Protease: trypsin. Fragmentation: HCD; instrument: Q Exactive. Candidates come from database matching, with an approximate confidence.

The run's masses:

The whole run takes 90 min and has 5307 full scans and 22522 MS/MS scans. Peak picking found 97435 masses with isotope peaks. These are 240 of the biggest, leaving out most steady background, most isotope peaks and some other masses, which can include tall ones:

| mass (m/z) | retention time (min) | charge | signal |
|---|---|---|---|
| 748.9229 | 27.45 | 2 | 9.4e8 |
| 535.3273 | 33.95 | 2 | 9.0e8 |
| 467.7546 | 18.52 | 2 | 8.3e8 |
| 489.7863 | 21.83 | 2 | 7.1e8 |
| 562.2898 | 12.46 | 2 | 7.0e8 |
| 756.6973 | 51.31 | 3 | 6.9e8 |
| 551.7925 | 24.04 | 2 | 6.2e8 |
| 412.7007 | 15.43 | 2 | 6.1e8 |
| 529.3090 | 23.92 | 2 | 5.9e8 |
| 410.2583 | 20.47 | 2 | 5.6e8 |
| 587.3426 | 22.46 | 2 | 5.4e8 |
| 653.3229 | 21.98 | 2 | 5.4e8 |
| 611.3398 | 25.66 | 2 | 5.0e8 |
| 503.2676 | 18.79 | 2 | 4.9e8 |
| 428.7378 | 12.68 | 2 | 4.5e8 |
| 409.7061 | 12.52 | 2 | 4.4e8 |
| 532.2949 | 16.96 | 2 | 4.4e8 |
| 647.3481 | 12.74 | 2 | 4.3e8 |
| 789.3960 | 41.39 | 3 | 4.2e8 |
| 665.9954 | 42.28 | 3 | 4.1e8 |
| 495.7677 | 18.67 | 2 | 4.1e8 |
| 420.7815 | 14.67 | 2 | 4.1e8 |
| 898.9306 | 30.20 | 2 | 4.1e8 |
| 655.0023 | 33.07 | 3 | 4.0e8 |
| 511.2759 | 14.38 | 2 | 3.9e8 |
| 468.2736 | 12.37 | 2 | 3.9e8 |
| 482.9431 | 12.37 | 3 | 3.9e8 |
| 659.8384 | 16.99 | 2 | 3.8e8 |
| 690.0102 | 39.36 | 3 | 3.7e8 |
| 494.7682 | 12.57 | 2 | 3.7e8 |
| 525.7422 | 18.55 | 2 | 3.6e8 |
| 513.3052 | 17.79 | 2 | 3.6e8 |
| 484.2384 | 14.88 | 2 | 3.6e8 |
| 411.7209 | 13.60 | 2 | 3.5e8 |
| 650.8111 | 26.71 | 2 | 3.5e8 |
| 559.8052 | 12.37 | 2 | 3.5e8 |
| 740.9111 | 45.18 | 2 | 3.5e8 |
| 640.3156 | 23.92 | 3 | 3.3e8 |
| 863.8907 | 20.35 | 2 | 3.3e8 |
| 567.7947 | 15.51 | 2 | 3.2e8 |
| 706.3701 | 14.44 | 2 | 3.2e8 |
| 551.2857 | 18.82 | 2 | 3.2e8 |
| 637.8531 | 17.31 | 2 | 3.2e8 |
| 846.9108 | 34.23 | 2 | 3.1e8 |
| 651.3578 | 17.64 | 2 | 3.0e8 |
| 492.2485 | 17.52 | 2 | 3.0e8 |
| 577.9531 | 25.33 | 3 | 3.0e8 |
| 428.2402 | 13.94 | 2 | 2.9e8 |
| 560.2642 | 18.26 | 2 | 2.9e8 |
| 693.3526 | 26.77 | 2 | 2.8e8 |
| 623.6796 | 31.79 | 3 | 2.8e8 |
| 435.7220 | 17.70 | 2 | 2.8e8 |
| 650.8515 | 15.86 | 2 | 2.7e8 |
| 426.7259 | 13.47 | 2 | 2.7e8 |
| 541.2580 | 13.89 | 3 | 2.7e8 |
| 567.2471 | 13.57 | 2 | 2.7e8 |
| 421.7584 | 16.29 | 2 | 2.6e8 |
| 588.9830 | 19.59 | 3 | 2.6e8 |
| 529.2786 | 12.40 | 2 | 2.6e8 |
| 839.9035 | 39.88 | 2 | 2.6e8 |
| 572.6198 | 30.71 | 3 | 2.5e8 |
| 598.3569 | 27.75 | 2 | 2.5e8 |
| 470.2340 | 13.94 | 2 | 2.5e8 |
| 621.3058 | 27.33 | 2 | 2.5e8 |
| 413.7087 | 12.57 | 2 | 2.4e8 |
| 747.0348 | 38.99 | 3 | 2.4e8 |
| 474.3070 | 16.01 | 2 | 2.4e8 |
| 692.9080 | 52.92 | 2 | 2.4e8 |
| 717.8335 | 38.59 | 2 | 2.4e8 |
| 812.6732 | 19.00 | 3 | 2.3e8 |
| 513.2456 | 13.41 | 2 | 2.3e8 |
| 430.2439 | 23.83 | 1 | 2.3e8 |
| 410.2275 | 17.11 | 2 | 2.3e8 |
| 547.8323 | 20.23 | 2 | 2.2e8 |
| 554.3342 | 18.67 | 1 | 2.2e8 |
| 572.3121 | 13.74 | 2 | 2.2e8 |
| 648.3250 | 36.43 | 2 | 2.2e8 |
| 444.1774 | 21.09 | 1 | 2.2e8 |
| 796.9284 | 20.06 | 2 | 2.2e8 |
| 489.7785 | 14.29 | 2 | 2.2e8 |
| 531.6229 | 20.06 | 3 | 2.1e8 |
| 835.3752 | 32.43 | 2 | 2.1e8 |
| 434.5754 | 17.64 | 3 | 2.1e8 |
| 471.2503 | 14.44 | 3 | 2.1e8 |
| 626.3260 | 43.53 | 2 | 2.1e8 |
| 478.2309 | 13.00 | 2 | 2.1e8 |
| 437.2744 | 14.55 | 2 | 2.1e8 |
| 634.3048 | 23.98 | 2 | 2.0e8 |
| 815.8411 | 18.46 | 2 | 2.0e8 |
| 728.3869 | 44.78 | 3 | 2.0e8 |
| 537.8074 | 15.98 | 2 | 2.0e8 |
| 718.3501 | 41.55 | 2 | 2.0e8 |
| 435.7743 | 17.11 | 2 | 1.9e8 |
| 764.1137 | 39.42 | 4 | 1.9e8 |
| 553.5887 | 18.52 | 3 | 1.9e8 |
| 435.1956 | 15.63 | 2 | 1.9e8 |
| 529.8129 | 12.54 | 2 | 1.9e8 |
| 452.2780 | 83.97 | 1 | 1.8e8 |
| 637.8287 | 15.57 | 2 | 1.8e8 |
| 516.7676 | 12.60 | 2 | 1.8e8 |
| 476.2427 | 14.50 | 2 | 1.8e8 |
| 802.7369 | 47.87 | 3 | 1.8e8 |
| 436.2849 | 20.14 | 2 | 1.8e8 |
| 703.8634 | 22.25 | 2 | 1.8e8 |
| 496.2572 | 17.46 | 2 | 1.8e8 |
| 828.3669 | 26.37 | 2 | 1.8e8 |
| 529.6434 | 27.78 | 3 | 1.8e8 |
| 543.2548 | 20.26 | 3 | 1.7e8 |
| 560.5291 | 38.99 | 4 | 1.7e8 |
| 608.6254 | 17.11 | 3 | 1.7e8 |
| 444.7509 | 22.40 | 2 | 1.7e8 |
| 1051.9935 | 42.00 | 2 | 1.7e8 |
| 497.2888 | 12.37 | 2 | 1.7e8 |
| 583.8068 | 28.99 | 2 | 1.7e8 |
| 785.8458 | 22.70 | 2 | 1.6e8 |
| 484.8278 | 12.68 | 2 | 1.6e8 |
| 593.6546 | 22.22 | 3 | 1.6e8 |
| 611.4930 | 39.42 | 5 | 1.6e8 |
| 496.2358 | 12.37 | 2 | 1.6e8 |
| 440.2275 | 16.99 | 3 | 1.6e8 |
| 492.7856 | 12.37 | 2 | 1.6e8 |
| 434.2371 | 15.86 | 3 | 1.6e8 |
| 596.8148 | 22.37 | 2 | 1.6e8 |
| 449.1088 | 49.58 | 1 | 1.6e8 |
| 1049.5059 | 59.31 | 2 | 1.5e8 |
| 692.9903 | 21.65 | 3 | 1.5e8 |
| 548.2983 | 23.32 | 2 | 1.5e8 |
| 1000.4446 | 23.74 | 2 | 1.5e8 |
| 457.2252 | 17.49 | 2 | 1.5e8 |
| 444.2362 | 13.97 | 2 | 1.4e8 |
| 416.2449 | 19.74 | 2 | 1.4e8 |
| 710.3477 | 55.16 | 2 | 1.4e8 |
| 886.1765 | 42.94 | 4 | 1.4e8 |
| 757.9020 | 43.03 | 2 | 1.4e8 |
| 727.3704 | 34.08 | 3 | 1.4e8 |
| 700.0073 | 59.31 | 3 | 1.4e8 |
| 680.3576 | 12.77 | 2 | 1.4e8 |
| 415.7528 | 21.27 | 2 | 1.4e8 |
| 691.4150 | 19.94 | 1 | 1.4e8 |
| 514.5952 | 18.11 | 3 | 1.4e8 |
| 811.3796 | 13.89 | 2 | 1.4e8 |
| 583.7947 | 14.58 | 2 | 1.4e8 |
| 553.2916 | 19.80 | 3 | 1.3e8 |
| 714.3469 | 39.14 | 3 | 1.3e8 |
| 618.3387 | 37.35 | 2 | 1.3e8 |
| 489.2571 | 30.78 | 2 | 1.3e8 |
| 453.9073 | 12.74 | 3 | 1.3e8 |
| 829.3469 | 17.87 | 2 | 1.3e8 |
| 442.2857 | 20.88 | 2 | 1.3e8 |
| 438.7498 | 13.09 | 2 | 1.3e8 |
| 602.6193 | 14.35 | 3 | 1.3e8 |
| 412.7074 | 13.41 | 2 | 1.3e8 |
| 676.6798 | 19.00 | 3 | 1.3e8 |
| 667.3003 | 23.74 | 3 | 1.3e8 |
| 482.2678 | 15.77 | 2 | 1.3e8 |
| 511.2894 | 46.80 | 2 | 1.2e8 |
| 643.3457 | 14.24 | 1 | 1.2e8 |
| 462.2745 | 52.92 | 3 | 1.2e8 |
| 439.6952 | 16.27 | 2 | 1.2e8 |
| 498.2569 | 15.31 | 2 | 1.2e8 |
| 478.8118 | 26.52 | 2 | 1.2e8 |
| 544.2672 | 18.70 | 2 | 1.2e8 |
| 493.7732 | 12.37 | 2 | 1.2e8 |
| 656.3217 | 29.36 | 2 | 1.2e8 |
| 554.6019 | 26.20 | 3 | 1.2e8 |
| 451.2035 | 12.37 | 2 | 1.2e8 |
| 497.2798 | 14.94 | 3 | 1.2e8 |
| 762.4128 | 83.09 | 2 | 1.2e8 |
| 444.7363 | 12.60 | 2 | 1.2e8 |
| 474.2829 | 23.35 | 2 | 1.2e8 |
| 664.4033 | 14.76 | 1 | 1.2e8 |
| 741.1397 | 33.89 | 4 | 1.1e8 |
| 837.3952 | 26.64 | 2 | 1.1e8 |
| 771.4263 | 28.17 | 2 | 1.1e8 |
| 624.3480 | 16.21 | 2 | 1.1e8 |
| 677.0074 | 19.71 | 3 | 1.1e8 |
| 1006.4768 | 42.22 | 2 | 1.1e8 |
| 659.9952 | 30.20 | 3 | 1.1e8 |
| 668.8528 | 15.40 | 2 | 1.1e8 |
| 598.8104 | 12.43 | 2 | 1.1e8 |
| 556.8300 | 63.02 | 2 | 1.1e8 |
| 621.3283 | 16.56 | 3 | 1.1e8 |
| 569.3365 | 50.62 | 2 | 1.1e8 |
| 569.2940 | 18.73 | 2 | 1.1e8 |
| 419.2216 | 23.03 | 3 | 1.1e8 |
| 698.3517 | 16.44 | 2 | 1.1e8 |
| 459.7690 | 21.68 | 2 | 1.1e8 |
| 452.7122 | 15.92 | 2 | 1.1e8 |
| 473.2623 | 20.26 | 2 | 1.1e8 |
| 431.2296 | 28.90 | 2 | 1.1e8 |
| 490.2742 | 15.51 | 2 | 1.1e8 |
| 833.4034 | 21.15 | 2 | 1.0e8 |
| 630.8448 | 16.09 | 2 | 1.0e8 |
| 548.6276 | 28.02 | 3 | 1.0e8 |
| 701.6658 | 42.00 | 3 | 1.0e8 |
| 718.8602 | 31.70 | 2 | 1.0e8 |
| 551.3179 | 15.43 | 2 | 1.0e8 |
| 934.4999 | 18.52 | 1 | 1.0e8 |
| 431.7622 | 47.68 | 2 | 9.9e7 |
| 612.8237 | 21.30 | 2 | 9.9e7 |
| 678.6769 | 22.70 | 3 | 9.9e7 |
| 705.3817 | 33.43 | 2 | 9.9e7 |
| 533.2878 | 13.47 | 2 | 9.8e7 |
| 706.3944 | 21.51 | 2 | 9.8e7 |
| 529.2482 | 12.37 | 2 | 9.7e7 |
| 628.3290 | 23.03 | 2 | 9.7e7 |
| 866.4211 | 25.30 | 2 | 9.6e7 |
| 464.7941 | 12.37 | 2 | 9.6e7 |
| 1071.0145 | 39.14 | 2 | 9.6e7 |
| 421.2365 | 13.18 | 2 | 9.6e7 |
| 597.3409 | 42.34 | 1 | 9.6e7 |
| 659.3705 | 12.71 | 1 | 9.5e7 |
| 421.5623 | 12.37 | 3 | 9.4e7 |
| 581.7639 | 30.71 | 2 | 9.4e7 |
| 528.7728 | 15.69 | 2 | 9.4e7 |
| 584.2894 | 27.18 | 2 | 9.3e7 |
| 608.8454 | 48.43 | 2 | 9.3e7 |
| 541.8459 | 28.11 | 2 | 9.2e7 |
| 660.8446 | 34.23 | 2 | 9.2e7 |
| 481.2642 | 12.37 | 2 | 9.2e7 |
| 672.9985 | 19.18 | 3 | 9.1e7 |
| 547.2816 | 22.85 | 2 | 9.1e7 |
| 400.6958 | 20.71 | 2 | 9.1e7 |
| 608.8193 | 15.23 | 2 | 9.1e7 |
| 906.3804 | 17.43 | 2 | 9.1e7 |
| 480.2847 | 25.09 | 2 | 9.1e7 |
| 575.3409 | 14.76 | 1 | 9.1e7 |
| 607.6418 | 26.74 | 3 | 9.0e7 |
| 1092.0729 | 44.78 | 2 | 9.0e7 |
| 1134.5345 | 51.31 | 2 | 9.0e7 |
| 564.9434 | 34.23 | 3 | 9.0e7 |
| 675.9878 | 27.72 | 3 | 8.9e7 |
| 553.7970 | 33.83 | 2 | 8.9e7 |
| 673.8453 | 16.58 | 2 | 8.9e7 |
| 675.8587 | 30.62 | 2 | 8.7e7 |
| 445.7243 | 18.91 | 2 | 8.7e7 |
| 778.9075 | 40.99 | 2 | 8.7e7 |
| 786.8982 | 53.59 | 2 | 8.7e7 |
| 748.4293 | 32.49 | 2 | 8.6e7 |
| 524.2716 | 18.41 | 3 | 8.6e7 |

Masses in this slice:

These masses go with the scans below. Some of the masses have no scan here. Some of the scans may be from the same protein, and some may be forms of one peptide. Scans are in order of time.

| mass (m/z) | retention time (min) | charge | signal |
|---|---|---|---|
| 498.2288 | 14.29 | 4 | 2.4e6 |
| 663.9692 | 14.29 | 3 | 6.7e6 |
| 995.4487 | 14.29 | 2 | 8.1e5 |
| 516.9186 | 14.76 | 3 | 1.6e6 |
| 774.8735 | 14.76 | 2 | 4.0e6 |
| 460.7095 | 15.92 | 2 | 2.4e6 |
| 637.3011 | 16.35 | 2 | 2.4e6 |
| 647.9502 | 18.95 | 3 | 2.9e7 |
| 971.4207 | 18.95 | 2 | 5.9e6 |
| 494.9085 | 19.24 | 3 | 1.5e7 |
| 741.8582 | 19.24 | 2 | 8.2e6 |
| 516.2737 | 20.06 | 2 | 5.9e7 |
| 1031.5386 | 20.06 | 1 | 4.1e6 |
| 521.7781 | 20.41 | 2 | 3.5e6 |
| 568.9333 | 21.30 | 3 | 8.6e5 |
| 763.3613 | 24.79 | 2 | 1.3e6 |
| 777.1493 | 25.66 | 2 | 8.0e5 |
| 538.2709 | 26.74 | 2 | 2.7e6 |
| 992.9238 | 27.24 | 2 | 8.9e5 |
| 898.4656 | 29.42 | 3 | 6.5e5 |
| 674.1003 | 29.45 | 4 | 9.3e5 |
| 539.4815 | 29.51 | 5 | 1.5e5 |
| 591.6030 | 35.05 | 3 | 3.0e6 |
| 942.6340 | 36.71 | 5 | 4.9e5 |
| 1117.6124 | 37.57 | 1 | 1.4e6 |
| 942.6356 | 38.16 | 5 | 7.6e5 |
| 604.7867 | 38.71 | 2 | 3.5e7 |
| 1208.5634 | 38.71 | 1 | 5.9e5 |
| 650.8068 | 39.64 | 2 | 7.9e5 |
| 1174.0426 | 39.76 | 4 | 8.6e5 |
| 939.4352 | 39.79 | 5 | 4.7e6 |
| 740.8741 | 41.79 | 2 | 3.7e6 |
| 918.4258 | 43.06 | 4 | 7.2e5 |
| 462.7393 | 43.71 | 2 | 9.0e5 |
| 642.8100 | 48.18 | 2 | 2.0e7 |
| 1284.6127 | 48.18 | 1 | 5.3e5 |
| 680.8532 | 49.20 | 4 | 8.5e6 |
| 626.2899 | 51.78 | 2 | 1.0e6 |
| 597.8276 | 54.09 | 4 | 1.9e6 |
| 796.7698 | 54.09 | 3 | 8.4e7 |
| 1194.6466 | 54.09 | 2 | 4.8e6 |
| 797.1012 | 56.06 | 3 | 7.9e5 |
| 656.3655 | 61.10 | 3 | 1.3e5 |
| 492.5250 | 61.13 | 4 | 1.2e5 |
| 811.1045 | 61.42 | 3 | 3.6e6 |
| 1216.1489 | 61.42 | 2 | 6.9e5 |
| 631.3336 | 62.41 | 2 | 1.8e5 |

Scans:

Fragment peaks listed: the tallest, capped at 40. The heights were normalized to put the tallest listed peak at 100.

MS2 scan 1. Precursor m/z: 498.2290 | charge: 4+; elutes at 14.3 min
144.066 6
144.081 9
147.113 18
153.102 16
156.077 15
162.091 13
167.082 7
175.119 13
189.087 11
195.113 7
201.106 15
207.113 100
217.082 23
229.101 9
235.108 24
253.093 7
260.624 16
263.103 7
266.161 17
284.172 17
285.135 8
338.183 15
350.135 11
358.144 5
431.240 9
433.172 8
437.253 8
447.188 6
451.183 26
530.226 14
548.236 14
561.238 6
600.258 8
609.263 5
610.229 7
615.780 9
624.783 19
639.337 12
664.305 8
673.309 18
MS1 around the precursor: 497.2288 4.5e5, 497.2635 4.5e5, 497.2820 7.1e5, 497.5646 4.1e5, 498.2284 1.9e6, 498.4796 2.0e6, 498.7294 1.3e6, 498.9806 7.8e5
Peak annotations: y1 = 147.113 | int DT-28 = 189.087 | int PP = 195.113 | int PM-28 = 201.106 | a2 = 207.113 | int DT = 217.082 | int PM = 229.101 | b2 = 235.108 | int HD = 253.093 | int FD = 263.103 | y2-18 = 266.161 | y2 = 284.172 | int FH = 285.135 | b3 = 350.135 | int PME = 358.144 | y3 = 431.240 | b4-18 = 433.172 | b4 = 451.183 | b5-18 = 530.226 | b5 = 548.236 | int PMEHD = 610.229 | y10-18^2 = 615.780 | y10^2 = 624.783 | y5 = 639.337 | y11-18^2 = 664.305 | y11^2 = 673.309
Likeliest peptide: SFDTPPPPMEHDHAFHK (confident, 99%)

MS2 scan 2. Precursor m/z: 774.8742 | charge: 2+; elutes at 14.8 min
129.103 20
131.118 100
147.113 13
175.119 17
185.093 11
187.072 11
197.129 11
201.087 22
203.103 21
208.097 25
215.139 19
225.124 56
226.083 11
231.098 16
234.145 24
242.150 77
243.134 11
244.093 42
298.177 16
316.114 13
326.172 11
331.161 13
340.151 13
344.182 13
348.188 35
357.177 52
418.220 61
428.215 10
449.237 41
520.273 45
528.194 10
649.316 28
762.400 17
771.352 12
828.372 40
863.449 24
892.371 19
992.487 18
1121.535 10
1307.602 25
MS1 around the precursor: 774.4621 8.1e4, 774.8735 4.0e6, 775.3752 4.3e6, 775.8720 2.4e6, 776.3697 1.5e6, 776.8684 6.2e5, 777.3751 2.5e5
Peak annotations: y1-18 = 129.103 | y1 = 147.113 | int DA = 187.072 | int TI-18 = 197.129 | int AE = 201.087 | int ET-28 = 203.103 | int TI = 215.139 | b2-17 = 225.124 | int ET = 231.098 | y2 = 234.145 | b2 = 242.150 | int IE = 243.134 | int QD = 244.093 | int DAE = 316.114 | int ETI-18 = 326.172 | y3-17 = 331.161 | b3-17 = 340.151 | int ETI = 344.182 | y3 = 348.188 | b3 = 357.177 | b4 = 428.215 | y4 = 449.237 | y5 = 520.273 | y6 = 649.316 | y7 = 762.400 | y8 = 863.449 | y9 = 992.487 | y10 = 1121.535 | y12 = 1307.602
Likeliest peptide: LQDAEETIEATNSK (confident, 99%)

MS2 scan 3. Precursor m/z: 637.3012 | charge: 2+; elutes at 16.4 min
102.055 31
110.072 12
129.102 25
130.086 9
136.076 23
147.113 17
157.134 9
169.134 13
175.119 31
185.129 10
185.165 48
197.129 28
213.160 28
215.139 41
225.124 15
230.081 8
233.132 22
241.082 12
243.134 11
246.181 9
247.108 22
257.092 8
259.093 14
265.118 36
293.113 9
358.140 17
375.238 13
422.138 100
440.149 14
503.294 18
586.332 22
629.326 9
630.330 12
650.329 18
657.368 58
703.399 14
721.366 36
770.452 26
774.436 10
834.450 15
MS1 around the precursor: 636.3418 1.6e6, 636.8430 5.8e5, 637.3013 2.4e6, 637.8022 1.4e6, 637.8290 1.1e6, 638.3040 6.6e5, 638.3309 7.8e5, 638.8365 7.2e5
Peak annotations: a1 = 102.055 | immonium Y = 136.076 | y1 = 175.119 | a2 = 265.118 | b2 = 293.113 | y3 = 375.238 | b3-18 = 422.138 | b3 = 440.149 | y4 = 503.294 | y5-64 = 586.332 | y5 = 650.329 | y6-64 = 657.368 | y6 = 721.366 | y7-64 = 770.452 | y7 = 834.450
Likeliest peptide: EYM[+15.9949]IAM[+15.9949]QSLR (confident, 99%)

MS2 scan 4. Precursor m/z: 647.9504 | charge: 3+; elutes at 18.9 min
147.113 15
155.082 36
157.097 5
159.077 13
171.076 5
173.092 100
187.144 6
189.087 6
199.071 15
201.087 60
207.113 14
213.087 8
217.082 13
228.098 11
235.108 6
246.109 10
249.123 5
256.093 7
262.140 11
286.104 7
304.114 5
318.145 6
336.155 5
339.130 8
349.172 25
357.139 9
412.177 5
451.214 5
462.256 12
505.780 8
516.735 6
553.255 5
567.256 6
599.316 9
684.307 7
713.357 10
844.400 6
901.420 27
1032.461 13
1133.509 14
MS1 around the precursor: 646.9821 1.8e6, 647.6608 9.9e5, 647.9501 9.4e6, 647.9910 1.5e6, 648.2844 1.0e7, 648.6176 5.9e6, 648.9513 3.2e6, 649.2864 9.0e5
Peak annotations: y1 = 147.113 | int TG = 159.077 | a2 = 173.092 | int SE-28 = 189.087 | int SE-18 = 199.071 | b2 = 201.087 | int SF-28 = 207.113 | int SE = 217.082 | int TGS-18 = 228.098 | int SF = 235.108 | int TGS = 246.109 | int FT = 249.123 | y2 = 262.140 | int SES-18 = 286.104 | int SES = 304.114 | int SFT-18 = 318.145 | int SFT = 336.155 | y3 = 349.172 | y8^2 = 451.214 | y4 = 462.256 | y9^2 = 516.735 | y10^2 = 567.256 | y5 = 599.316 | y12^2 = 684.307 | y6 = 713.357 | y7 = 844.400 | y8 = 901.420 | y9 = 1032.461 | y10 = 1133.509
Likeliest peptide: AETGSESFTMGMNHLSDK (confident, 99%)

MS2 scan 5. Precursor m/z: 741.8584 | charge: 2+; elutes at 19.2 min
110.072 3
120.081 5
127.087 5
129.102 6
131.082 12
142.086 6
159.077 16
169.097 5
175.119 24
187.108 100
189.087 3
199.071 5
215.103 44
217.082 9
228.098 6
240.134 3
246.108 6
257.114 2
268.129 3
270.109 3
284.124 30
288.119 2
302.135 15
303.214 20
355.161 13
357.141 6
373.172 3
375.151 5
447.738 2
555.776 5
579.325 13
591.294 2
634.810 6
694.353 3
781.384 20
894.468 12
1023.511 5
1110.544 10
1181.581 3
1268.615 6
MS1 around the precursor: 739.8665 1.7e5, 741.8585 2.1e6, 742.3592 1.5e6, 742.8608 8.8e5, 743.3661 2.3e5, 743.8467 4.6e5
Peak annotations: immonium F = 120.081 | int SA-28 = 131.082 | int SA = 159.077 | y1 = 175.119 | a2 = 187.108 | int SE-28 = 189.087 | int SE-18 = 199.071 | b2 = 215.103 | int SE = 217.082 | int SAS-18 = 228.098 | int SAS = 246.108 | int ASE-18 = 270.109 | b3-18 = 284.124 | int ASE = 288.119 | b3 = 302.135 | y2 = 303.214 | b4-18 = 355.161 | b4 = 373.172 | int SASE = 375.151 | y7^2 = 447.738 | y9^2 = 555.776 | y4 = 579.325 | y10^2 = 591.294 | y11^2 = 634.810 | y5 = 694.353 | y6 = 781.384 | y7 = 894.468 | y8 = 1023.511 | y9 = 1110.544 | y10 = 1181.581 | y11 = 1268.615
Likeliest peptide: DVSASEISDFEKR (confident, 99%)

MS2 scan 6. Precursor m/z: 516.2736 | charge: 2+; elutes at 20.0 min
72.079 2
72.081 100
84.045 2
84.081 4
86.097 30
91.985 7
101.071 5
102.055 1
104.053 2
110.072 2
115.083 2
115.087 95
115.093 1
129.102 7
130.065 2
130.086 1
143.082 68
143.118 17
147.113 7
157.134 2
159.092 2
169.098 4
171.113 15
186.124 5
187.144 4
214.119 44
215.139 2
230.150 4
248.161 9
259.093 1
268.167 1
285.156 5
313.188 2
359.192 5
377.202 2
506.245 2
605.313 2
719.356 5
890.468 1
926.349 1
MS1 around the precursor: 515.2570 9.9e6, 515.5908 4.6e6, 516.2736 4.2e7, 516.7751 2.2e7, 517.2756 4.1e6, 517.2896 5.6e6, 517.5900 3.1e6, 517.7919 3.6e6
Peak annotations: immonium V = 72.081 | immonium E-18 = 84.045 | immonium K-17 = 84.081 | immonium E = 102.055 | a1 = 115.087 | y1-18 = 129.102 | y1-17 = 130.086 | b1 = 143.082 | int AV-28 = 143.118 | y1 = 147.113 | int AV = 171.113 | a2 = 186.124 | b2 = 214.119 | y2-18 = 230.150 | y2 = 248.161 | int EE = 259.093 | int AVN = 285.156 | b3 = 313.188 | y3-18 = 359.192 | y3 = 377.202 | y4 = 506.245 | y5 = 605.313 | y6 = 719.356
Likeliest peptide: [+43.0058]-VAVNVEETK (fairly confident, 90%)

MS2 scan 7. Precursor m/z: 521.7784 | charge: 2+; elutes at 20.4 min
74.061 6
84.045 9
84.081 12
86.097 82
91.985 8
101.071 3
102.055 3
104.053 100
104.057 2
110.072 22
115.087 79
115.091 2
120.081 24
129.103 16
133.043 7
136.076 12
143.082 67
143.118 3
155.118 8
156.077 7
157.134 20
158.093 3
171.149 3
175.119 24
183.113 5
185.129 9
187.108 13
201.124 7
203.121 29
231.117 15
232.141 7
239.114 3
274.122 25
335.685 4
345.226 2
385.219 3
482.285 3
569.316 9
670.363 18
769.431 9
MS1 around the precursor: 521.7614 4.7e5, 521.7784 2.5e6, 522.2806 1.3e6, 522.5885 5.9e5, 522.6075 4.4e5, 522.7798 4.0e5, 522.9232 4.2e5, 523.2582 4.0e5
Peak annotations: immonium L/I = 86.097 | immonium C(cam) = 133.043 | y1-17 = 158.093 | y1 = 175.119 | y2 = 232.141 | b2 = 274.122 | y6^2 = 335.685 | y7^2 = 385.219 | y6 = 670.363 | y7 = 769.431
Likeliest peptide: IC[+57.0215]VNLNPGR (tentative, 45%)

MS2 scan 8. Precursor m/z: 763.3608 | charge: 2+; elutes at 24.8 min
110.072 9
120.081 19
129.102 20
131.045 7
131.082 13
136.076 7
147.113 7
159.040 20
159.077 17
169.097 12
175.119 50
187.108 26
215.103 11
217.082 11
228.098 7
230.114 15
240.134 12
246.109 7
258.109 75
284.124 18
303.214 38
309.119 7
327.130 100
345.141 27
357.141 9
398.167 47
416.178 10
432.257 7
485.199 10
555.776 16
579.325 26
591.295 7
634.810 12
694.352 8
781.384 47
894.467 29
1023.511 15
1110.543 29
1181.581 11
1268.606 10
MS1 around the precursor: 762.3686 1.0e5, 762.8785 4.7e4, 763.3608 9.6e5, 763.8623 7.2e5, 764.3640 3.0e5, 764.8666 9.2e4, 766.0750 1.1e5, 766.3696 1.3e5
Relative to scan 5, the neutral mass is about 43.00 Da heavier. Recurring here: scan 5's y7, y8, y9, y9^2, y10, y10^2, y11 and y11^2. Moved by the same mass: scan 5's b2 to 258.109, b3 to 345.141, b4 to 416.178.
Peak annotations: immonium F = 120.081 | a1 = 131.045 | int SA-28 = 131.082 | b1 = 159.040 | int SA = 159.077 | int VS-18 = 169.097 | y1 = 175.119 | int VS = 187.108 | int SE = 217.082 | int SAS-18 = 228.098 | a2 = 230.114 | int SAS = 246.109 | b2 = 258.109 | y2 = 303.214 | b3-18 = 327.130 | b3 = 345.141 | b4-18 = 398.167 | b4 = 416.178 | y3 = 432.257 | b5-18 = 485.199 | y9^2 = 555.776 | y4 = 579.325 | y10^2 = 591.295 | y11^2 = 634.810 | y5 = 694.352 | y6 = 781.384 | y7 = 894.467 | y8 = 1023.511 | y9 = 1110.543 | y10 = 1181.581 | y11 = 1268.606
Likeliest peptide: [+43.0058]-DVSASEISDFEKR (fairly confident, 90%)

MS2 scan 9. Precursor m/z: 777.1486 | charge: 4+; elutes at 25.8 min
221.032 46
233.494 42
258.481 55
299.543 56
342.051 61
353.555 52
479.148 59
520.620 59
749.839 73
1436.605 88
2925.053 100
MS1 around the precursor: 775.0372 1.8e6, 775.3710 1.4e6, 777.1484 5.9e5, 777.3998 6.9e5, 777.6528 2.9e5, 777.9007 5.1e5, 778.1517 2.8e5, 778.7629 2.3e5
Peak annotations: no assignments
Likeliest peptide: unknown

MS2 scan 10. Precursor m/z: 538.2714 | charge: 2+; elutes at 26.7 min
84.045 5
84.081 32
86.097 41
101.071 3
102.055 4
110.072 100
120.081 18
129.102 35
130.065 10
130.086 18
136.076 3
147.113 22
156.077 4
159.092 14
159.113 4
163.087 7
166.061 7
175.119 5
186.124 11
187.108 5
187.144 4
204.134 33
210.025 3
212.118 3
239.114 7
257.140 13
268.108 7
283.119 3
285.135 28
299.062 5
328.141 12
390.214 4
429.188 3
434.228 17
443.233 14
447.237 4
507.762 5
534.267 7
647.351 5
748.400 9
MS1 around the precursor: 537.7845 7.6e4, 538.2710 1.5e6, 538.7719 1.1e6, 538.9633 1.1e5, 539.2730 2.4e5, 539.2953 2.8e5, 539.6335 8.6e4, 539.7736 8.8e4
Peak annotations: immonium K-17 = 84.081 | immonium L/I = 86.097 | immonium H = 110.072 | immonium F = 120.081 | y1-18 = 129.102 | y1-17 = 130.086 | y1 = 147.113 | immonium W = 159.092 | a1 = 163.087 | y2-18 = 186.124 | y2-17 = 187.108 | y2 = 204.134 | int HT = 239.114 | b2 = 328.141 | y3 = 390.214 | b3 = 429.188 | y8-18^2 = 434.228 | y8^2 = 443.233 | y4 = 447.237 | y5 = 534.267 | y6 = 647.351 | y7 = 748.400
Likeliest peptide: [+43.0058]-FHTLSGWGK (fairly confident, 90%)

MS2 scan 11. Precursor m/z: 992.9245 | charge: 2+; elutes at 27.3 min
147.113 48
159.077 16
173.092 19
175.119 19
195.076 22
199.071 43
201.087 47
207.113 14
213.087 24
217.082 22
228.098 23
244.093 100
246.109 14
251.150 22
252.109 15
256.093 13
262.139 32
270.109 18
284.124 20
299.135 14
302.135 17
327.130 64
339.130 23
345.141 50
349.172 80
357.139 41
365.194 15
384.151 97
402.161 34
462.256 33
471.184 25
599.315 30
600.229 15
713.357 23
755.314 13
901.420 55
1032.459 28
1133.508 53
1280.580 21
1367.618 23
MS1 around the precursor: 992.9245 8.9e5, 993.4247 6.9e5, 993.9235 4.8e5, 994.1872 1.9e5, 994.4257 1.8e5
Relative to scan 4, the neutral mass is about 43.01 Da heavier. The peaks in common include scan 4's y2, y3, y4, y5, y6, y8, y9 and y10. Moved by the same mass: that scan's b2 to 244.093.
Peak annotations: y1 = 147.113 | int TG = 159.077 | int SE-18 = 199.071 | int SE = 217.082 | int TGS-18 = 228.098 | b2 = 244.093 | int TGS = 246.109 | int HL = 251.150 | int NH = 252.109 | y2 = 262.139 | b3-18 = 327.130 | b3 = 345.141 | y3 = 349.172 | int NHL = 365.194 | b4-18 = 384.151 | b4 = 402.161 | y4 = 462.256 | b5-18 = 471.184 | y5 = 599.315 | b6-18 = 600.229 | y6 = 713.357 | y8 = 901.420 | y9 = 1032.459 | y10 = 1133.508 | y11 = 1280.580 | y12 = 1367.618
Likeliest peptide: [+43.0058]-AETGSESFTMGMNHLSDK (fairly confident, 90%)

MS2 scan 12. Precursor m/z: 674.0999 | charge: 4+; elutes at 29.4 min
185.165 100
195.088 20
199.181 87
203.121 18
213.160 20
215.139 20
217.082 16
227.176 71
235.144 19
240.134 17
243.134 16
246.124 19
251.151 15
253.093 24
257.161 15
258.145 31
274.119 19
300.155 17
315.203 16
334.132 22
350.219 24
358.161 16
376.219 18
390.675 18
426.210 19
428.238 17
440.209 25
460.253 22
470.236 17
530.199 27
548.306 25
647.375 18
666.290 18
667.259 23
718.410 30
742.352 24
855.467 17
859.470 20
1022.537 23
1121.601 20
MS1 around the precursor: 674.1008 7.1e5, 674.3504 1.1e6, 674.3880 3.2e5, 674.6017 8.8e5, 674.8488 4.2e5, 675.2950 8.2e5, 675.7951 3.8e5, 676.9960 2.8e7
Peak annotations: a2 = 185.165 | b2 = 213.160 | y2-18 = 257.161 | y2-17 = 258.145 | int IEG = 300.155 | b3 = 350.219 | y3 = 376.219 | y8^2 = 428.238 | b7^2 = 440.209 | int HDNY = 530.199 | y5 = 548.306 | y6 = 647.375 | y7 = 718.410 | b6 = 742.352 | y8 = 855.467
Likeliest peptide: VIHDNYHIIEGLM[+15.9949]STVHAVTATQK (fairly confident, 90%)

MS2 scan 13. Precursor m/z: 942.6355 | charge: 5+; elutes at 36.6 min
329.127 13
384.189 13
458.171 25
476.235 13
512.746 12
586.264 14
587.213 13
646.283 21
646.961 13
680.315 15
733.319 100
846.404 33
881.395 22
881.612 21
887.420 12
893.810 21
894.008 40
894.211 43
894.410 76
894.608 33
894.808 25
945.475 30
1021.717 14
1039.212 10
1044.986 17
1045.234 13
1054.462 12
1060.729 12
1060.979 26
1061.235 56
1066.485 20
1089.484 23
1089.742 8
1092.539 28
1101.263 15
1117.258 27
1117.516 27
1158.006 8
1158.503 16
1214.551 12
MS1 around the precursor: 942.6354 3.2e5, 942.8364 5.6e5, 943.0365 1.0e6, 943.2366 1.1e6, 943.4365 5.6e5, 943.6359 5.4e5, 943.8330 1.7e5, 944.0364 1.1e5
Peak annotations: int PC[+57.0215]A = 329.127 | int PQAS = 384.189 | int PC[+57.0215]AE = 458.171 | y4 = 476.235 | int PC[+57.0215]AEE = 587.213 | int PQASFD = 646.283 | y6 = 733.319 | y7 = 846.404 | y22^3 = 881.395 | y38^5 = 893.810 | y38^5 iso1 = 894.008 | y38^5 iso2 = 894.211 | y38^5 iso3 = 894.410 | y8 = 945.475 | y18^2 = 1089.484 | y9 = 1092.539 | y19^2 = 1158.006 | y19^2 iso1 = 1158.503 | y20^2 = 1214.551
Likeliest peptide: IMPQASFDQLHM[+15.9949]VSETVHDVLHAC[+57.0215]C[+57.0215]KDEQGHFVLPC[+57.0215]AEEK (doubtful, 35%) or IM[+15.9949]PQASFDQLHMVSETVHDVLHAC[+57.0215]C[+57.0215]KDEQGHFVLPC[+57.0215]AEEK (doubtful, 25%)

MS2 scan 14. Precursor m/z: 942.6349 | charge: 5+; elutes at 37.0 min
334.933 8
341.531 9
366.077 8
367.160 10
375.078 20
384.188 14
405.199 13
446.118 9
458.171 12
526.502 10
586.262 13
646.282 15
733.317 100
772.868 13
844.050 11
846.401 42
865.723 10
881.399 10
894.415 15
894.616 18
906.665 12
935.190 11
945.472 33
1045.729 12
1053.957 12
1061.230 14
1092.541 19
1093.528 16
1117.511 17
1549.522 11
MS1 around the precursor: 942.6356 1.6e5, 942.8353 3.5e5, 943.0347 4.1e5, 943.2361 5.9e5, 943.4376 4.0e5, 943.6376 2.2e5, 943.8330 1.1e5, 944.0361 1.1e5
Peak annotations: y6^2 = 367.160 | int PQAS = 384.188 | y3 = 405.199 | int PC[+57.0215]AE = 458.171 | int PQASFD = 646.282 | y6 = 733.317 | y7 = 846.401 | y22^3 = 881.399 | y8 = 945.472 | y17^2 = 1053.957 | y9 = 1092.541
Likeliest peptide: IMPQASFDQLHM[+15.9949]VSETVHDVLHAC[+57.0215]C[+57.0215]KDEQGHFVLPC[+57.0215]AEEK (doubtful, 30%) or IM[+15.9949]PQASFDQLHMVSETVHDVLHAC[+57.0215]C[+57.0215]KDEQGHFVLPC[+57.0215]AEEK (doubtful, 25%)

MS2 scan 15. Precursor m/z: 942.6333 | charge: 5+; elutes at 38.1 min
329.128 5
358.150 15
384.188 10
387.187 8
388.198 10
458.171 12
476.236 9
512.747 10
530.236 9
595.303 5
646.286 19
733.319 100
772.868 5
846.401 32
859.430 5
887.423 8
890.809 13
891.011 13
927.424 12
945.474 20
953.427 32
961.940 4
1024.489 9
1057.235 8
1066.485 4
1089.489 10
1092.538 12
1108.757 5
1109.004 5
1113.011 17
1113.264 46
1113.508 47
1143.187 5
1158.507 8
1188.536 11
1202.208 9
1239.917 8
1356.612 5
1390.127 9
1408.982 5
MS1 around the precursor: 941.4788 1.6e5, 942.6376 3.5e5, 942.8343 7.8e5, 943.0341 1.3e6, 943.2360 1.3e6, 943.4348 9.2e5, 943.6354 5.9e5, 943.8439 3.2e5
Peak annotations: int PC[+57.0215]A = 329.128 | int PQAS = 384.188 | y3-18 = 387.187 | int PC[+57.0215]AE = 458.171 | y4 = 476.236 | int PQASFD = 646.286 | y6 = 733.319 | y7 = 846.401 | y8 = 945.474 | y18^2 = 1089.489 | y9 = 1092.538 | y23^2 = 1390.127
Likeliest peptide: IMPQASFDQLHM[+15.9949]VSETVHDVLHAC[+57.0215]C[+57.0215]KDEQGHFVLPC[+57.0215]AEEK (doubtful, 35%) or IM[+15.9949]PQASFDQLHMVSETVHDVLHAC[+57.0215]C[+57.0215]KDEQGHFVLPC[+57.0215]AEEK (doubtful, 25%)

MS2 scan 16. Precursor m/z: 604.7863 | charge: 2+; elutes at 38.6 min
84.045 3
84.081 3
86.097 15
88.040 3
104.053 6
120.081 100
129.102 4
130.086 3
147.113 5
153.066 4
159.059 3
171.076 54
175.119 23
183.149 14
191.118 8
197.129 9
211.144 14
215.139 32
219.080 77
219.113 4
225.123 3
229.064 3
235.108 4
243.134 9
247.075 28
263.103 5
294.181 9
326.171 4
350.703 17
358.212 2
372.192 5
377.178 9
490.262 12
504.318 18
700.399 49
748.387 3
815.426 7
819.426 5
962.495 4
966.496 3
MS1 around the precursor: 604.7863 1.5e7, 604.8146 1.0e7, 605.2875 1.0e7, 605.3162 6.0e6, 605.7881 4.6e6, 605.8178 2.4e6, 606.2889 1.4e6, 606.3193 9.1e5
Peak annotations: immonium L/I = 86.097 | a1 = 88.040 | immonium M = 104.053 | immonium F = 120.081 | y1 = 175.119 | int PI-28 = 183.149 | int PI = 211.144 | a2 = 219.080 | b2-18 = 229.064 | int FD-28 = 235.108 | b2 = 247.075 | int FD = 263.103 | int DPI = 326.171 | y6^2 = 350.703 | y3 = 377.178 | y4 = 490.262 | y6 = 700.399 | y7 = 815.426 | y8 = 962.495
Likeliest peptide: DMFDPIISDR (confident, 99%)
Likely also present: ELFAEDPLFK, charge 2, m/z 604.82; its peaks: y1 = 147.113 | b2 = 243.134 | y2 = 294.181 | y4 = 504.318 | y6 = 748.387 | y7 = 819.426 | y8 = 966.496

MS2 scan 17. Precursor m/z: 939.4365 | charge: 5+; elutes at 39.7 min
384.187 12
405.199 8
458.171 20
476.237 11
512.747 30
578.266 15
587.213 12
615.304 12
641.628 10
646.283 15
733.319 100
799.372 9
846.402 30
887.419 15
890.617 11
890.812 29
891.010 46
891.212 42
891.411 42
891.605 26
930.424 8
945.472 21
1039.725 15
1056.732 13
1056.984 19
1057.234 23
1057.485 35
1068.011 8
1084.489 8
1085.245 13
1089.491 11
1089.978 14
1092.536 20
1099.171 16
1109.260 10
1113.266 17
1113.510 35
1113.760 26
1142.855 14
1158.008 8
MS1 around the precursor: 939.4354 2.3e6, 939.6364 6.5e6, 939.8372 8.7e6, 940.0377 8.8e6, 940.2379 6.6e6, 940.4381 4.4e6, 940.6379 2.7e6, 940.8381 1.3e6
Peak annotations: int PQAS = 384.187 | y3 = 405.199 | int PC[+57.0215]AE = 458.171 | y4 = 476.237 | int PC[+57.0215]AEE = 587.213 | y10^2 = 615.304 | int PQASFD = 646.283 | y6 = 733.319 | y7 = 846.402 | y38^5 = 890.617 | y38^5 iso1 = 890.812 | y38^5 iso2 = 891.010 | y38^5 iso3 = 891.212 | y8 = 945.472 | y9 = 1092.536 | y19^2 = 1158.008
Likeliest peptide: IMPQASFDQLHMVSETVHDVLHAC[+57.0215]C[+57.0215]KDEQGHFVLPC[+57.0215]AEEK (tentative, 60%)

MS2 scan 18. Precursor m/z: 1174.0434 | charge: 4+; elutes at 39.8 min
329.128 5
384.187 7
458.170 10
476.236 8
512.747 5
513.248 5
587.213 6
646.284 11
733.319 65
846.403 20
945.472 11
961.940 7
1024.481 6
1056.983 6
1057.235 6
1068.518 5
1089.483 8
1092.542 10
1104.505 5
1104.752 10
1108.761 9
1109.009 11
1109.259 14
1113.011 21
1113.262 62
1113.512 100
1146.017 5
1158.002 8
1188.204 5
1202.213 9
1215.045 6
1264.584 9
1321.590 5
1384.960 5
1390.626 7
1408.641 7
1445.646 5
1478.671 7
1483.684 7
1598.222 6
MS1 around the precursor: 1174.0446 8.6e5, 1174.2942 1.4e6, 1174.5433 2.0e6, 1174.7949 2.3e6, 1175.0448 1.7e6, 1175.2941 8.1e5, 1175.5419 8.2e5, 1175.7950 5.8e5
Peak annotations: int PC[+57.0215]A = 329.128 | int PQAS = 384.187 | int PC[+57.0215]AE = 458.170 | y4 = 476.236 | int PC[+57.0215]AEE = 587.213 | int PQASFD = 646.284 | y6 = 733.319 | y7 = 846.403 | y8 = 945.472 | y18^2 = 1089.483 | y9 = 1092.542 | y38^4 = 1113.011 | y38^4 iso1 = 1113.262 | y38^4 iso2 = 1113.512 | y19^2 = 1158.002 | y30^3 = 1188.204 | y22^2 = 1321.590 | y35^3 = 1384.960 | y36^3 = 1408.641 | b25-17^2 = 1445.646 | y38^3 = 1483.684 | y27^2 = 1598.222
Likeliest peptide: IMPQASFDQLHMVSETVHDVLHAC[+57.0215]C[+57.0215]KDEQGHFVLPC[+57.0215]AEEK (fairly confident, 90%)

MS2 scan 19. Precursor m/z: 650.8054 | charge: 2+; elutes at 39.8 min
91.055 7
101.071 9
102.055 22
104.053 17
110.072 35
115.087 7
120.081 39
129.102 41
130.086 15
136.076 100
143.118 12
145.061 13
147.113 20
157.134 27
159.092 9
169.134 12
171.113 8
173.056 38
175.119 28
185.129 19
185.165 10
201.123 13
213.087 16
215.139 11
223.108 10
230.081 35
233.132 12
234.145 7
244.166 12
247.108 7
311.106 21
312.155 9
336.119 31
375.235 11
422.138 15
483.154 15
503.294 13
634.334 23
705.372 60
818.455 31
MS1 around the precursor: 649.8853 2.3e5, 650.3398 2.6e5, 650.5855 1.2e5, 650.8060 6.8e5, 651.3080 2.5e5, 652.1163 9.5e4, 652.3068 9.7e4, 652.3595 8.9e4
Relative to scan 3, the neutral mass is about 27.01 Da heavier. Recurring here: scan 3's y1, y3 and y4.
Peak annotations: immonium Q = 101.071 | immonium E = 102.055 | immonium M = 104.053 | immonium Y = 136.076 | a1 = 145.061 | int IA-28 = 157.134 | b1 = 173.056 | y1 = 175.119 | int IA = 185.129 | int SL = 201.123 | int YM[+15.9949] = 311.106 | b2 = 336.119 | y3 = 375.235 | b3 = 483.154 | y4 = 503.294 | y5 = 634.334 | y6 = 705.372 | y7 = 818.455
Likeliest peptide: [+43.0058]-EYM[+15.9949]IAMQSLR (fairly confident, 90%)

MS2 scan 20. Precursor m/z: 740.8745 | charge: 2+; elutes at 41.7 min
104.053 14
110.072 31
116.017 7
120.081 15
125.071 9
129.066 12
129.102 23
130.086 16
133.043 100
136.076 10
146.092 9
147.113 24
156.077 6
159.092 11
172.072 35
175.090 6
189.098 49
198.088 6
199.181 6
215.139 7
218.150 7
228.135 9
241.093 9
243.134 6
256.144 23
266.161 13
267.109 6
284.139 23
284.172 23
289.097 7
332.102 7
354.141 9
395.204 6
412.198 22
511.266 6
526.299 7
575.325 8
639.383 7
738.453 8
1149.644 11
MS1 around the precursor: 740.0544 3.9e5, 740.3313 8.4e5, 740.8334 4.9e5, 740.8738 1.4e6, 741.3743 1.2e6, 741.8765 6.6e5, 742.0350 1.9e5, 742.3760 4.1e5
Peak annotations: immonium H = 110.072 | y1-18 = 129.102 | y1-17 = 130.086 | immonium C(cam) = 133.043 | y1 = 147.113 | immonium W = 159.092 | b2 = 172.072 | y2-18 = 266.161 | y2 = 284.172 | b3 = 332.102 | y3-18 = 395.204 | int PWQ = 412.198 | int PWQV = 511.266 | y4 = 526.299 | y9^2 = 575.325 | y5 = 639.383 | y6 = 738.453 | y9 = 1149.644
Likeliest peptide: [+43.0058]-GAC[+57.0215]PWQVLLEHK (leaning, 80%)

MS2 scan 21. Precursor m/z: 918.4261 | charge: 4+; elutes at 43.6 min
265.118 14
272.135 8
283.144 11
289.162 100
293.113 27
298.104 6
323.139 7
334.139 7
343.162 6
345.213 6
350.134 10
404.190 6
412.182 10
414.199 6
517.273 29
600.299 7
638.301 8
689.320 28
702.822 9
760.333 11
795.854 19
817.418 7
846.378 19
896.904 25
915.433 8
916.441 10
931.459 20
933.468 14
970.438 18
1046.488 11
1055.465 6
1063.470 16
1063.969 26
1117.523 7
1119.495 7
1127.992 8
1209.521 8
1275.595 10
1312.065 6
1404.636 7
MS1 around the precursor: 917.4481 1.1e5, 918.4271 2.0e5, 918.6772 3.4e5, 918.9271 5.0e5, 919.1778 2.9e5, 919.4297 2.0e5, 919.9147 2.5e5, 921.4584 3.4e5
Peak annotations: no assignments
Likeliest peptide: not identified

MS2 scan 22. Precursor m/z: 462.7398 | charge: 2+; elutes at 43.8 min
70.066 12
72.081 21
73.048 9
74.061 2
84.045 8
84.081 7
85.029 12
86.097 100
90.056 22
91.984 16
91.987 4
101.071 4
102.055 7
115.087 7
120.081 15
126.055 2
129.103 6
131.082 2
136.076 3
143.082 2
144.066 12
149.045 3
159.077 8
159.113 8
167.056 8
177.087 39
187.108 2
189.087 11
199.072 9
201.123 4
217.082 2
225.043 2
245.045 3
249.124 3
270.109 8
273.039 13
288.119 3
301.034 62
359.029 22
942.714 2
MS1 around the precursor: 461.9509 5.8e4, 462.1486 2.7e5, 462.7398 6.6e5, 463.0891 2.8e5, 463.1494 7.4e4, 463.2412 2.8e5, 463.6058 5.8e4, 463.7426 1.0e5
Peak annotations: immonium V = 72.081 | immonium T = 74.061 | immonium L/I = 86.097 | y1 = 90.056 | immonium F = 120.081 | y2-18 = 159.077 | y2 = 177.087 | a2 = 189.087 | b2-18 = 199.072 | int VT = 201.123 | b2 = 217.082 | int TF = 249.124 | b3-18 = 270.109 | b3 = 288.119
Likeliest peptide: DTAVTFLSA (tentative, 55%)

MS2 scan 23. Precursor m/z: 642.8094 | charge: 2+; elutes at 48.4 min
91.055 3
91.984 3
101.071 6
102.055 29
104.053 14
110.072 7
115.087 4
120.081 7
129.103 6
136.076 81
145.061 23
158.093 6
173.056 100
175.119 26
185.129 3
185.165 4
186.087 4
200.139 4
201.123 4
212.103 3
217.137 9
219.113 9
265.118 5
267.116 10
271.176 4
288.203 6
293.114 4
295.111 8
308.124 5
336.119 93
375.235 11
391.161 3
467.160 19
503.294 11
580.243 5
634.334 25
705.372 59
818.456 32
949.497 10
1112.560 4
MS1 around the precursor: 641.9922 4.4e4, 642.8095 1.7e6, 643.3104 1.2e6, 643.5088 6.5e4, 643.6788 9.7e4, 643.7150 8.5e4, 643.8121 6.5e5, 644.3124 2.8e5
Against scan 19, this peptide measures about 15.99 Da lighter. Recurring here: scan 19's b1, b2, y1, y3, y4, y5, y6 and y7. Shifted by that mass: scan 19's b3 to 467.160.
Peak annotations: immonium Q = 101.071 | immonium E = 102.055 | immonium M = 104.053 | immonium Y = 136.076 | a1 = 145.061 | y1-17 = 158.093 | b1 = 173.056 | y1 = 175.119 | int IA = 185.129 | int SL = 201.123 | int YM-28 = 267.116 | y2-17 = 271.176 | y2 = 288.203 | int YM = 295.111 | a2 = 308.124 | b2 = 336.119 | y3 = 375.235 | b3 = 467.160 | y4 = 503.294 | b4 = 580.243 | y5 = 634.334 | y6 = 705.372 | y7 = 818.456 | y8 = 949.497 | y9 = 1112.560
Likeliest peptide: [+43.0058]-EYMIAMQSLR (fairly confident, 90%)

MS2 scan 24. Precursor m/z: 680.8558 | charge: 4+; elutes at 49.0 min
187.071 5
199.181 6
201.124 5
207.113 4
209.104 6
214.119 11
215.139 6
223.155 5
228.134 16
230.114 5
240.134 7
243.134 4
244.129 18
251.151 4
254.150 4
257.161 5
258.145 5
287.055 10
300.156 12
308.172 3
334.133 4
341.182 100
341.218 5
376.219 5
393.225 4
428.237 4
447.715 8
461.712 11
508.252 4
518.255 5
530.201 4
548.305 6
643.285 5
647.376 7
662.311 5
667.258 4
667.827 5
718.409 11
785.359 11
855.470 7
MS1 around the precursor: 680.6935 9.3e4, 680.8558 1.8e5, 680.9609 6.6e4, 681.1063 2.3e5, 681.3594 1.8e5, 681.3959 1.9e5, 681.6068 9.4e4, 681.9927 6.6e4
Peak annotations: y2-18 = 257.161 | y2-17 = 258.145 | int IEG = 300.156 | int VHA = 308.172 | y3 = 376.219 | b3 = 393.225 | y8^2 = 428.237 | b7^2 = 461.712 | b4 = 508.252 | b8^2 = 518.255 | int HDNY = 530.201 | y5 = 548.305 | y6 = 647.376 | b11^2 = 667.827 | y7 = 718.409 | b6 = 785.359 | y8 = 855.470
Likeliest peptide: [+43.0058]-VIHDNYHIIEGLMSTVHAVTATQK (doubtful, 35%)

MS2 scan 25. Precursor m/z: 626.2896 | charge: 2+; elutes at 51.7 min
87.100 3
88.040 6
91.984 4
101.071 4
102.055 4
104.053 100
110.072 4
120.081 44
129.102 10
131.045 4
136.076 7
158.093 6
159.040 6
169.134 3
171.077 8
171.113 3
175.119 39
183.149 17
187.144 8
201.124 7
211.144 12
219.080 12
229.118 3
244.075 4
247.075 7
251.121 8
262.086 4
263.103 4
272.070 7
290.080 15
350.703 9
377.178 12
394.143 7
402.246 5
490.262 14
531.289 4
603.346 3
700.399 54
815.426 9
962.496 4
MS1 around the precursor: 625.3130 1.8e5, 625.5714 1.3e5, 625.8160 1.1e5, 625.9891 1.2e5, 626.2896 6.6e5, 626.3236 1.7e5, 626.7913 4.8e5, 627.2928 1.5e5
Against scan 16, the neutral mass is about 43.01 Da heavier. Shared peaks include that scan's y1, y3, y4, y6, y6^2, y7 and y8. Moved by the same mass: that scan's b2 to 290.080.
Peak annotations: immonium D = 88.040 | immonium M = 104.053 | immonium F = 120.081 | a1 = 131.045 | y1-17 = 158.093 | b1 = 159.040 | y1 = 175.119 | int PI-28 = 183.149 | int IS = 201.124 | int PI = 211.144 | a2 = 262.086 | int FD = 263.103 | b2-18 = 272.070 | b2 = 290.080 | y6^2 = 350.703 | y3 = 377.178 | int MFD = 394.143 | y4 = 490.262 | y5 = 603.346 | y6 = 700.399 | y7 = 815.426 | y8 = 962.496
Likeliest peptide: [+43.0058]-DMFDPIISDR (fairly confident, 85%)

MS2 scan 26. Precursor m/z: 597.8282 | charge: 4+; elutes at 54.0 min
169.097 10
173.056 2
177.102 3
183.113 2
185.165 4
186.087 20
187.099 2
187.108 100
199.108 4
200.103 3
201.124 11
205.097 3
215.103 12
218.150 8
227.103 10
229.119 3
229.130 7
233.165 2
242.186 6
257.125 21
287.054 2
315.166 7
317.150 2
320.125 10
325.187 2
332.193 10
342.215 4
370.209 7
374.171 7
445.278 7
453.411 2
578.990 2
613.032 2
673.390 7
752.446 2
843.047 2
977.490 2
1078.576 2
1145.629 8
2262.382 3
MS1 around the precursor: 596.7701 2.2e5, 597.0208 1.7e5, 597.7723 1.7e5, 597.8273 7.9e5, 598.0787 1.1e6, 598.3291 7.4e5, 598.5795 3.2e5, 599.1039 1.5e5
Peak annotations: int DG = 173.056 | int GF-28 = 177.102 | int NA = 186.087 | a2 = 187.108 | int PE-28 = 199.108 | int GAA = 200.103 | y2-17 = 201.124 | int GF = 205.097 | b2 = 215.103 | y2 = 218.150 | int PE = 227.103 | int DI = 229.119 | int LK = 242.186 | int GGAA = 257.125 | y3-17 = 315.166 | int DGF = 320.125 | y3 = 332.193 | int PEF = 374.171 | y4 = 445.278 | y6 = 673.390 | y10 = 1145.629
Likeliest peptide: DVDGFLVGGAALKPEFVDIINAK (fairly confident, 90%)

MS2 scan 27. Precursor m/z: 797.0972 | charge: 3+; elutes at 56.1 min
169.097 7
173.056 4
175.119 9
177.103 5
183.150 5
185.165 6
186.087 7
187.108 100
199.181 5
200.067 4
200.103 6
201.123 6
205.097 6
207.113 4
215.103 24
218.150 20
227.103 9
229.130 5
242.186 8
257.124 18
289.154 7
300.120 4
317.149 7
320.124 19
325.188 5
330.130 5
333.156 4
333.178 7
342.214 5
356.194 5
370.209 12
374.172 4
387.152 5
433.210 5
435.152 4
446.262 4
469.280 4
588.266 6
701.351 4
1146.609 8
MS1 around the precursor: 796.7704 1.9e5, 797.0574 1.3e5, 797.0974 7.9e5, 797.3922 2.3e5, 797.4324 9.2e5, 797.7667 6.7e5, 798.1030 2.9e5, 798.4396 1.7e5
Compared with scan 26, the neutral mass is about 0.99 Da heavier. Recurring here: scan 26's b2 and y2. Shifted by that mass: scan 26's y3 to 333.178, y4 to 446.262, y10 to 1146.609.
Peak annotations: int DG = 173.056 | int GF-28 = 177.103 | int GGA = 186.087 | a2 = 187.108 | int GAA = 200.103 | y2-17 = 201.123 | int GF = 205.097 | b2 = 215.103 | y2 = 218.150 | int PE = 227.103 | int LK = 242.186 | int GGAA = 257.124 | int DGF = 320.124 | b3 = 330.130 | y3 = 333.178 | int PEF = 374.172 | b4 = 387.152 | int DGFL = 433.210 | y4 = 446.262 | int PEFVD = 588.266 | int PEFVDI = 701.351 | y10 = 1146.609
Likeliest peptide: DVDGFLVGGAALKPEFVDIIN[+0.9840]AK (fairly confident, 90%)

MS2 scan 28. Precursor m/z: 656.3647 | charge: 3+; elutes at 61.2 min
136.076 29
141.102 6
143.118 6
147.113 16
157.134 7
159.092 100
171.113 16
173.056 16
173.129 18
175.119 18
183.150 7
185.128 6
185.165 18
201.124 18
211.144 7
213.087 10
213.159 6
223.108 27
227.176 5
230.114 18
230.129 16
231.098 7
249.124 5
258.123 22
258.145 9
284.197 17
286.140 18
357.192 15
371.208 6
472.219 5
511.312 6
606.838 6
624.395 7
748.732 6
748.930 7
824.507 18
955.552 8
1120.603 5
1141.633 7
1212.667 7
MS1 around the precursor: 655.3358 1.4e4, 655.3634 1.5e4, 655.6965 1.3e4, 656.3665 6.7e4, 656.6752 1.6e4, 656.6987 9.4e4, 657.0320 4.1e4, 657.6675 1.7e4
Peak annotations: int GL-28 = 143.118 | y1 = 147.113 | int LA-28 = 157.134 | immonium W = 159.092 | int GL = 171.113 | b2 = 173.056 | int SI-28 = 173.129 | int LA = 185.128 | int VL-28 = 185.165 | int SI = 201.124 | int VL = 213.159 | int IL = 227.176 | int WA-28 = 230.129 | int WA = 258.123 | a3 = 258.145 | int AVL = 284.197 | b3 = 286.140 | int GLW = 357.192 | int LWA = 371.208 | b4 = 472.219 | y4 = 511.312 | y10^2 = 606.838 | y5 = 624.395 | y7 = 824.507 | y8 = 955.552 | y9 = 1141.633 | y10 = 1212.667
Likeliest peptide: DGLWAVLAWMSILAHRK (confident, 99%)

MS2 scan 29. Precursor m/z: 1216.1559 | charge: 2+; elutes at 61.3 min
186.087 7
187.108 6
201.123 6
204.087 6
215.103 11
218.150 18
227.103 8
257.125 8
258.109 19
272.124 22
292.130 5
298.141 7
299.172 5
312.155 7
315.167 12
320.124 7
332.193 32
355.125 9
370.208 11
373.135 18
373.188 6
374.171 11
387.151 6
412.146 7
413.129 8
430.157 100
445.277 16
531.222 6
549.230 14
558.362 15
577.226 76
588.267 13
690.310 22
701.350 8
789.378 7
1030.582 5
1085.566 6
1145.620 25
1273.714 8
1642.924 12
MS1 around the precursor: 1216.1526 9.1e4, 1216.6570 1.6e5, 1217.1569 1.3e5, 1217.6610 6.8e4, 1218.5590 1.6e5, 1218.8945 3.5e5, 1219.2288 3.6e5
Against scan 26, the neutral mass is about 43.01 Da heavier. The peaks in common include scan 26's y2, y3, y4 and y10. Shifted by that mass: scan 26's b2 to 258.109.
Peak annotations: int NA = 186.087 | int VD-28 = 187.108 | y2-17 = 201.123 | int VD = 215.103 | y2 = 218.150 | int PE = 227.103 | int GGAA = 257.125 | b2 = 258.109 | int VDG = 272.124 | int INA = 299.172 | y3-17 = 315.167 | int DGF = 320.124 | y3 = 332.193 | b3-18 = 355.125 | b3 = 373.135 | int PEF = 374.171 | b4-18 = 412.146 | b4 = 430.157 | y4 = 445.277 | a5 = 549.230 | y5 = 558.362 | b5 = 577.226 | int PEFVD = 588.267 | b6 = 690.310 | int PEFVDI = 701.350 | b7 = 789.378 | y10 = 1145.620 | y11 = 1273.714 | y16 = 1642.924
Likeliest peptide: [+43.0058]-DVDGFLVGGAALKPEFVDIINAK (fairly confident, 90%)

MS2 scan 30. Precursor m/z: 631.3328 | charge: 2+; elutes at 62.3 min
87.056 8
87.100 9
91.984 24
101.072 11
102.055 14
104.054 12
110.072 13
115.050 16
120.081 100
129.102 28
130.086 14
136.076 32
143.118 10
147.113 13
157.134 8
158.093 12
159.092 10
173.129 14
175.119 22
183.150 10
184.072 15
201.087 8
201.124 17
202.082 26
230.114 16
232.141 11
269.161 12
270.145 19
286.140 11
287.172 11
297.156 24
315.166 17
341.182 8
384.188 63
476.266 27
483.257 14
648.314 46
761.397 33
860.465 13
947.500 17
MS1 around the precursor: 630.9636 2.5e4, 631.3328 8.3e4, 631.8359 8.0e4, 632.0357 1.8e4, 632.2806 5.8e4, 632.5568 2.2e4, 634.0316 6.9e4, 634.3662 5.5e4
Peak annotations: a1 = 87.056 | immonium M = 104.054 | b1 = 115.050 | y1-17 = 158.093 | int SL-28 = 173.129 | y1 = 175.119 | b2-18 = 184.072 | int SL = 201.124 | b2 = 202.082 | y2 = 232.141 | int LGD = 286.140 | a3 = 287.172 | b3-18 = 297.156 | b3 = 315.166 | b4-18 = 384.188 | y4 = 476.266 | b5-18 = 483.257 | y6 = 648.314 | y7 = 761.397 | y8 = 860.465 | y9 = 947.500
Likeliest peptide: [+43.0058]-ASLSVLGDLMGR (fairly confident, 90%)

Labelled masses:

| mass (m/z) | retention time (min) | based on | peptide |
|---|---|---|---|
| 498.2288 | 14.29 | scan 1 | SFDTPPPPMEHDHAFHK |
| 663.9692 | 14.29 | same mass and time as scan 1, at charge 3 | SFDTPPPPMEHDHAFHK |
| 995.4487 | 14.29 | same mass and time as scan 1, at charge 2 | SFDTPPPPMEHDHAFHK |
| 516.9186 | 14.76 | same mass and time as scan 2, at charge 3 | LQDAEETIEATNSK |
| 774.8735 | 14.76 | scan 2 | LQDAEETIEATNSK |
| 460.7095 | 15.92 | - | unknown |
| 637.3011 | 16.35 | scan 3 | EYM[+15.9949]IAM[+15.9949]QSLR |
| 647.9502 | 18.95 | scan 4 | AETGSESFTMGMNHLSDK |
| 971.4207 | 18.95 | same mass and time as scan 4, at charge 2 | AETGSESFTMGMNHLSDK |
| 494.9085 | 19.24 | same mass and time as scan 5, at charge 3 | DVSASEISDFEKR |
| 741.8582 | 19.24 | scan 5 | DVSASEISDFEKR |
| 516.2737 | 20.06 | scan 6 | [+43.0058]-VAVNVEETK |
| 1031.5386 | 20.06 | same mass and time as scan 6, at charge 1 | [+43.0058]-VAVNVEETK |
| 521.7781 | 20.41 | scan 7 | IC[+57.0215]VNLNPGR (only a guess) |
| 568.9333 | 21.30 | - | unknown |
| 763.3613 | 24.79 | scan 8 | [+43.0058]-DVSASEISDFEKR |
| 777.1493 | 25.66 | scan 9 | unknown |
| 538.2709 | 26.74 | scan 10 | [+43.0058]-FHTLSGWGK |
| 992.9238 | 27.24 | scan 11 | [+43.0058]-AETGSESFTMGMNHLSDK |
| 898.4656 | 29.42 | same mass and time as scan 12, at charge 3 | VIHDNYHIIEGLM[+15.9949]STVHAVTATQK |
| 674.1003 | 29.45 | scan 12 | VIHDNYHIIEGLM[+15.9949]STVHAVTATQK |
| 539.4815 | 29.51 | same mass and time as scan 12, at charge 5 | VIHDNYHIIEGLM[+15.9949]STVHAVTATQK |
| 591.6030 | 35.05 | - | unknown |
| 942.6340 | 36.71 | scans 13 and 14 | IMPQASFDQLHM[+15.9949]VSETVHDVLHAC[+57.0215]C[+57.0215]KDEQGHFVLPC[+57.0215]AEEK (only a guess) |
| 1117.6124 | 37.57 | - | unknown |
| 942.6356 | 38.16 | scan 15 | IMPQASFDQLHM[+15.9949]VSETVHDVLHAC[+57.0215]C[+57.0215]KDEQGHFVLPC[+57.0215]AEEK (only a guess) |
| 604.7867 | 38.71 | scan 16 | DMFDPIISDR |
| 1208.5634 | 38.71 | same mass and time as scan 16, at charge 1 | DMFDPIISDR |
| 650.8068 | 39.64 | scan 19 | [+43.0058]-EYM[+15.9949]IAMQSLR |
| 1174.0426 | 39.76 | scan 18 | IMPQASFDQLHMVSETVHDVLHAC[+57.0215]C[+57.0215]KDEQGHFVLPC[+57.0215]AEEK |
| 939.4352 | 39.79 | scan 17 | IMPQASFDQLHMVSETVHDVLHAC[+57.0215]C[+57.0215]KDEQGHFVLPC[+57.0215]AEEK (uncertain) |
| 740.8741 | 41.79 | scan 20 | [+43.0058]-GAC[+57.0215]PWQVLLEHK (uncertain) |
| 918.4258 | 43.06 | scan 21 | unknown |
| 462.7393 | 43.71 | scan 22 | DTAVTFLSA (uncertain) |
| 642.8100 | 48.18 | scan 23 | [+43.0058]-EYMIAMQSLR |
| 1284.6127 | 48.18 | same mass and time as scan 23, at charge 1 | [+43.0058]-EYMIAMQSLR |
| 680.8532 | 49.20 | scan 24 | [+43.0058]-VIHDNYHIIEGLMSTVHAVTATQK (only a guess) |
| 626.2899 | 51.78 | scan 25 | [+43.0058]-DMFDPIISDR |
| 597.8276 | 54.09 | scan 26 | DVDGFLVGGAALKPEFVDIINAK |
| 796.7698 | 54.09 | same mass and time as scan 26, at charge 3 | DVDGFLVGGAALKPEFVDIINAK |
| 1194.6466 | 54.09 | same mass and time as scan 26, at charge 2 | DVDGFLVGGAALKPEFVDIINAK |
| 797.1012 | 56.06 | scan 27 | DVDGFLVGGAALKPEFVDIIN[+0.9840]AK |
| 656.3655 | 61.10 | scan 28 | DGLWAVLAWMSILAHRK |
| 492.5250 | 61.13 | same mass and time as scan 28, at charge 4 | DGLWAVLAWMSILAHRK |
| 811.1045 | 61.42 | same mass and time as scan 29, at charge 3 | [+43.0058]-DVDGFLVGGAALKPEFVDIINAK |
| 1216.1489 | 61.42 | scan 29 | [+43.0058]-DVDGFLVGGAALKPEFVDIINAK |
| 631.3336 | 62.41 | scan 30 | [+43.0058]-ASLSVLGDLMGR |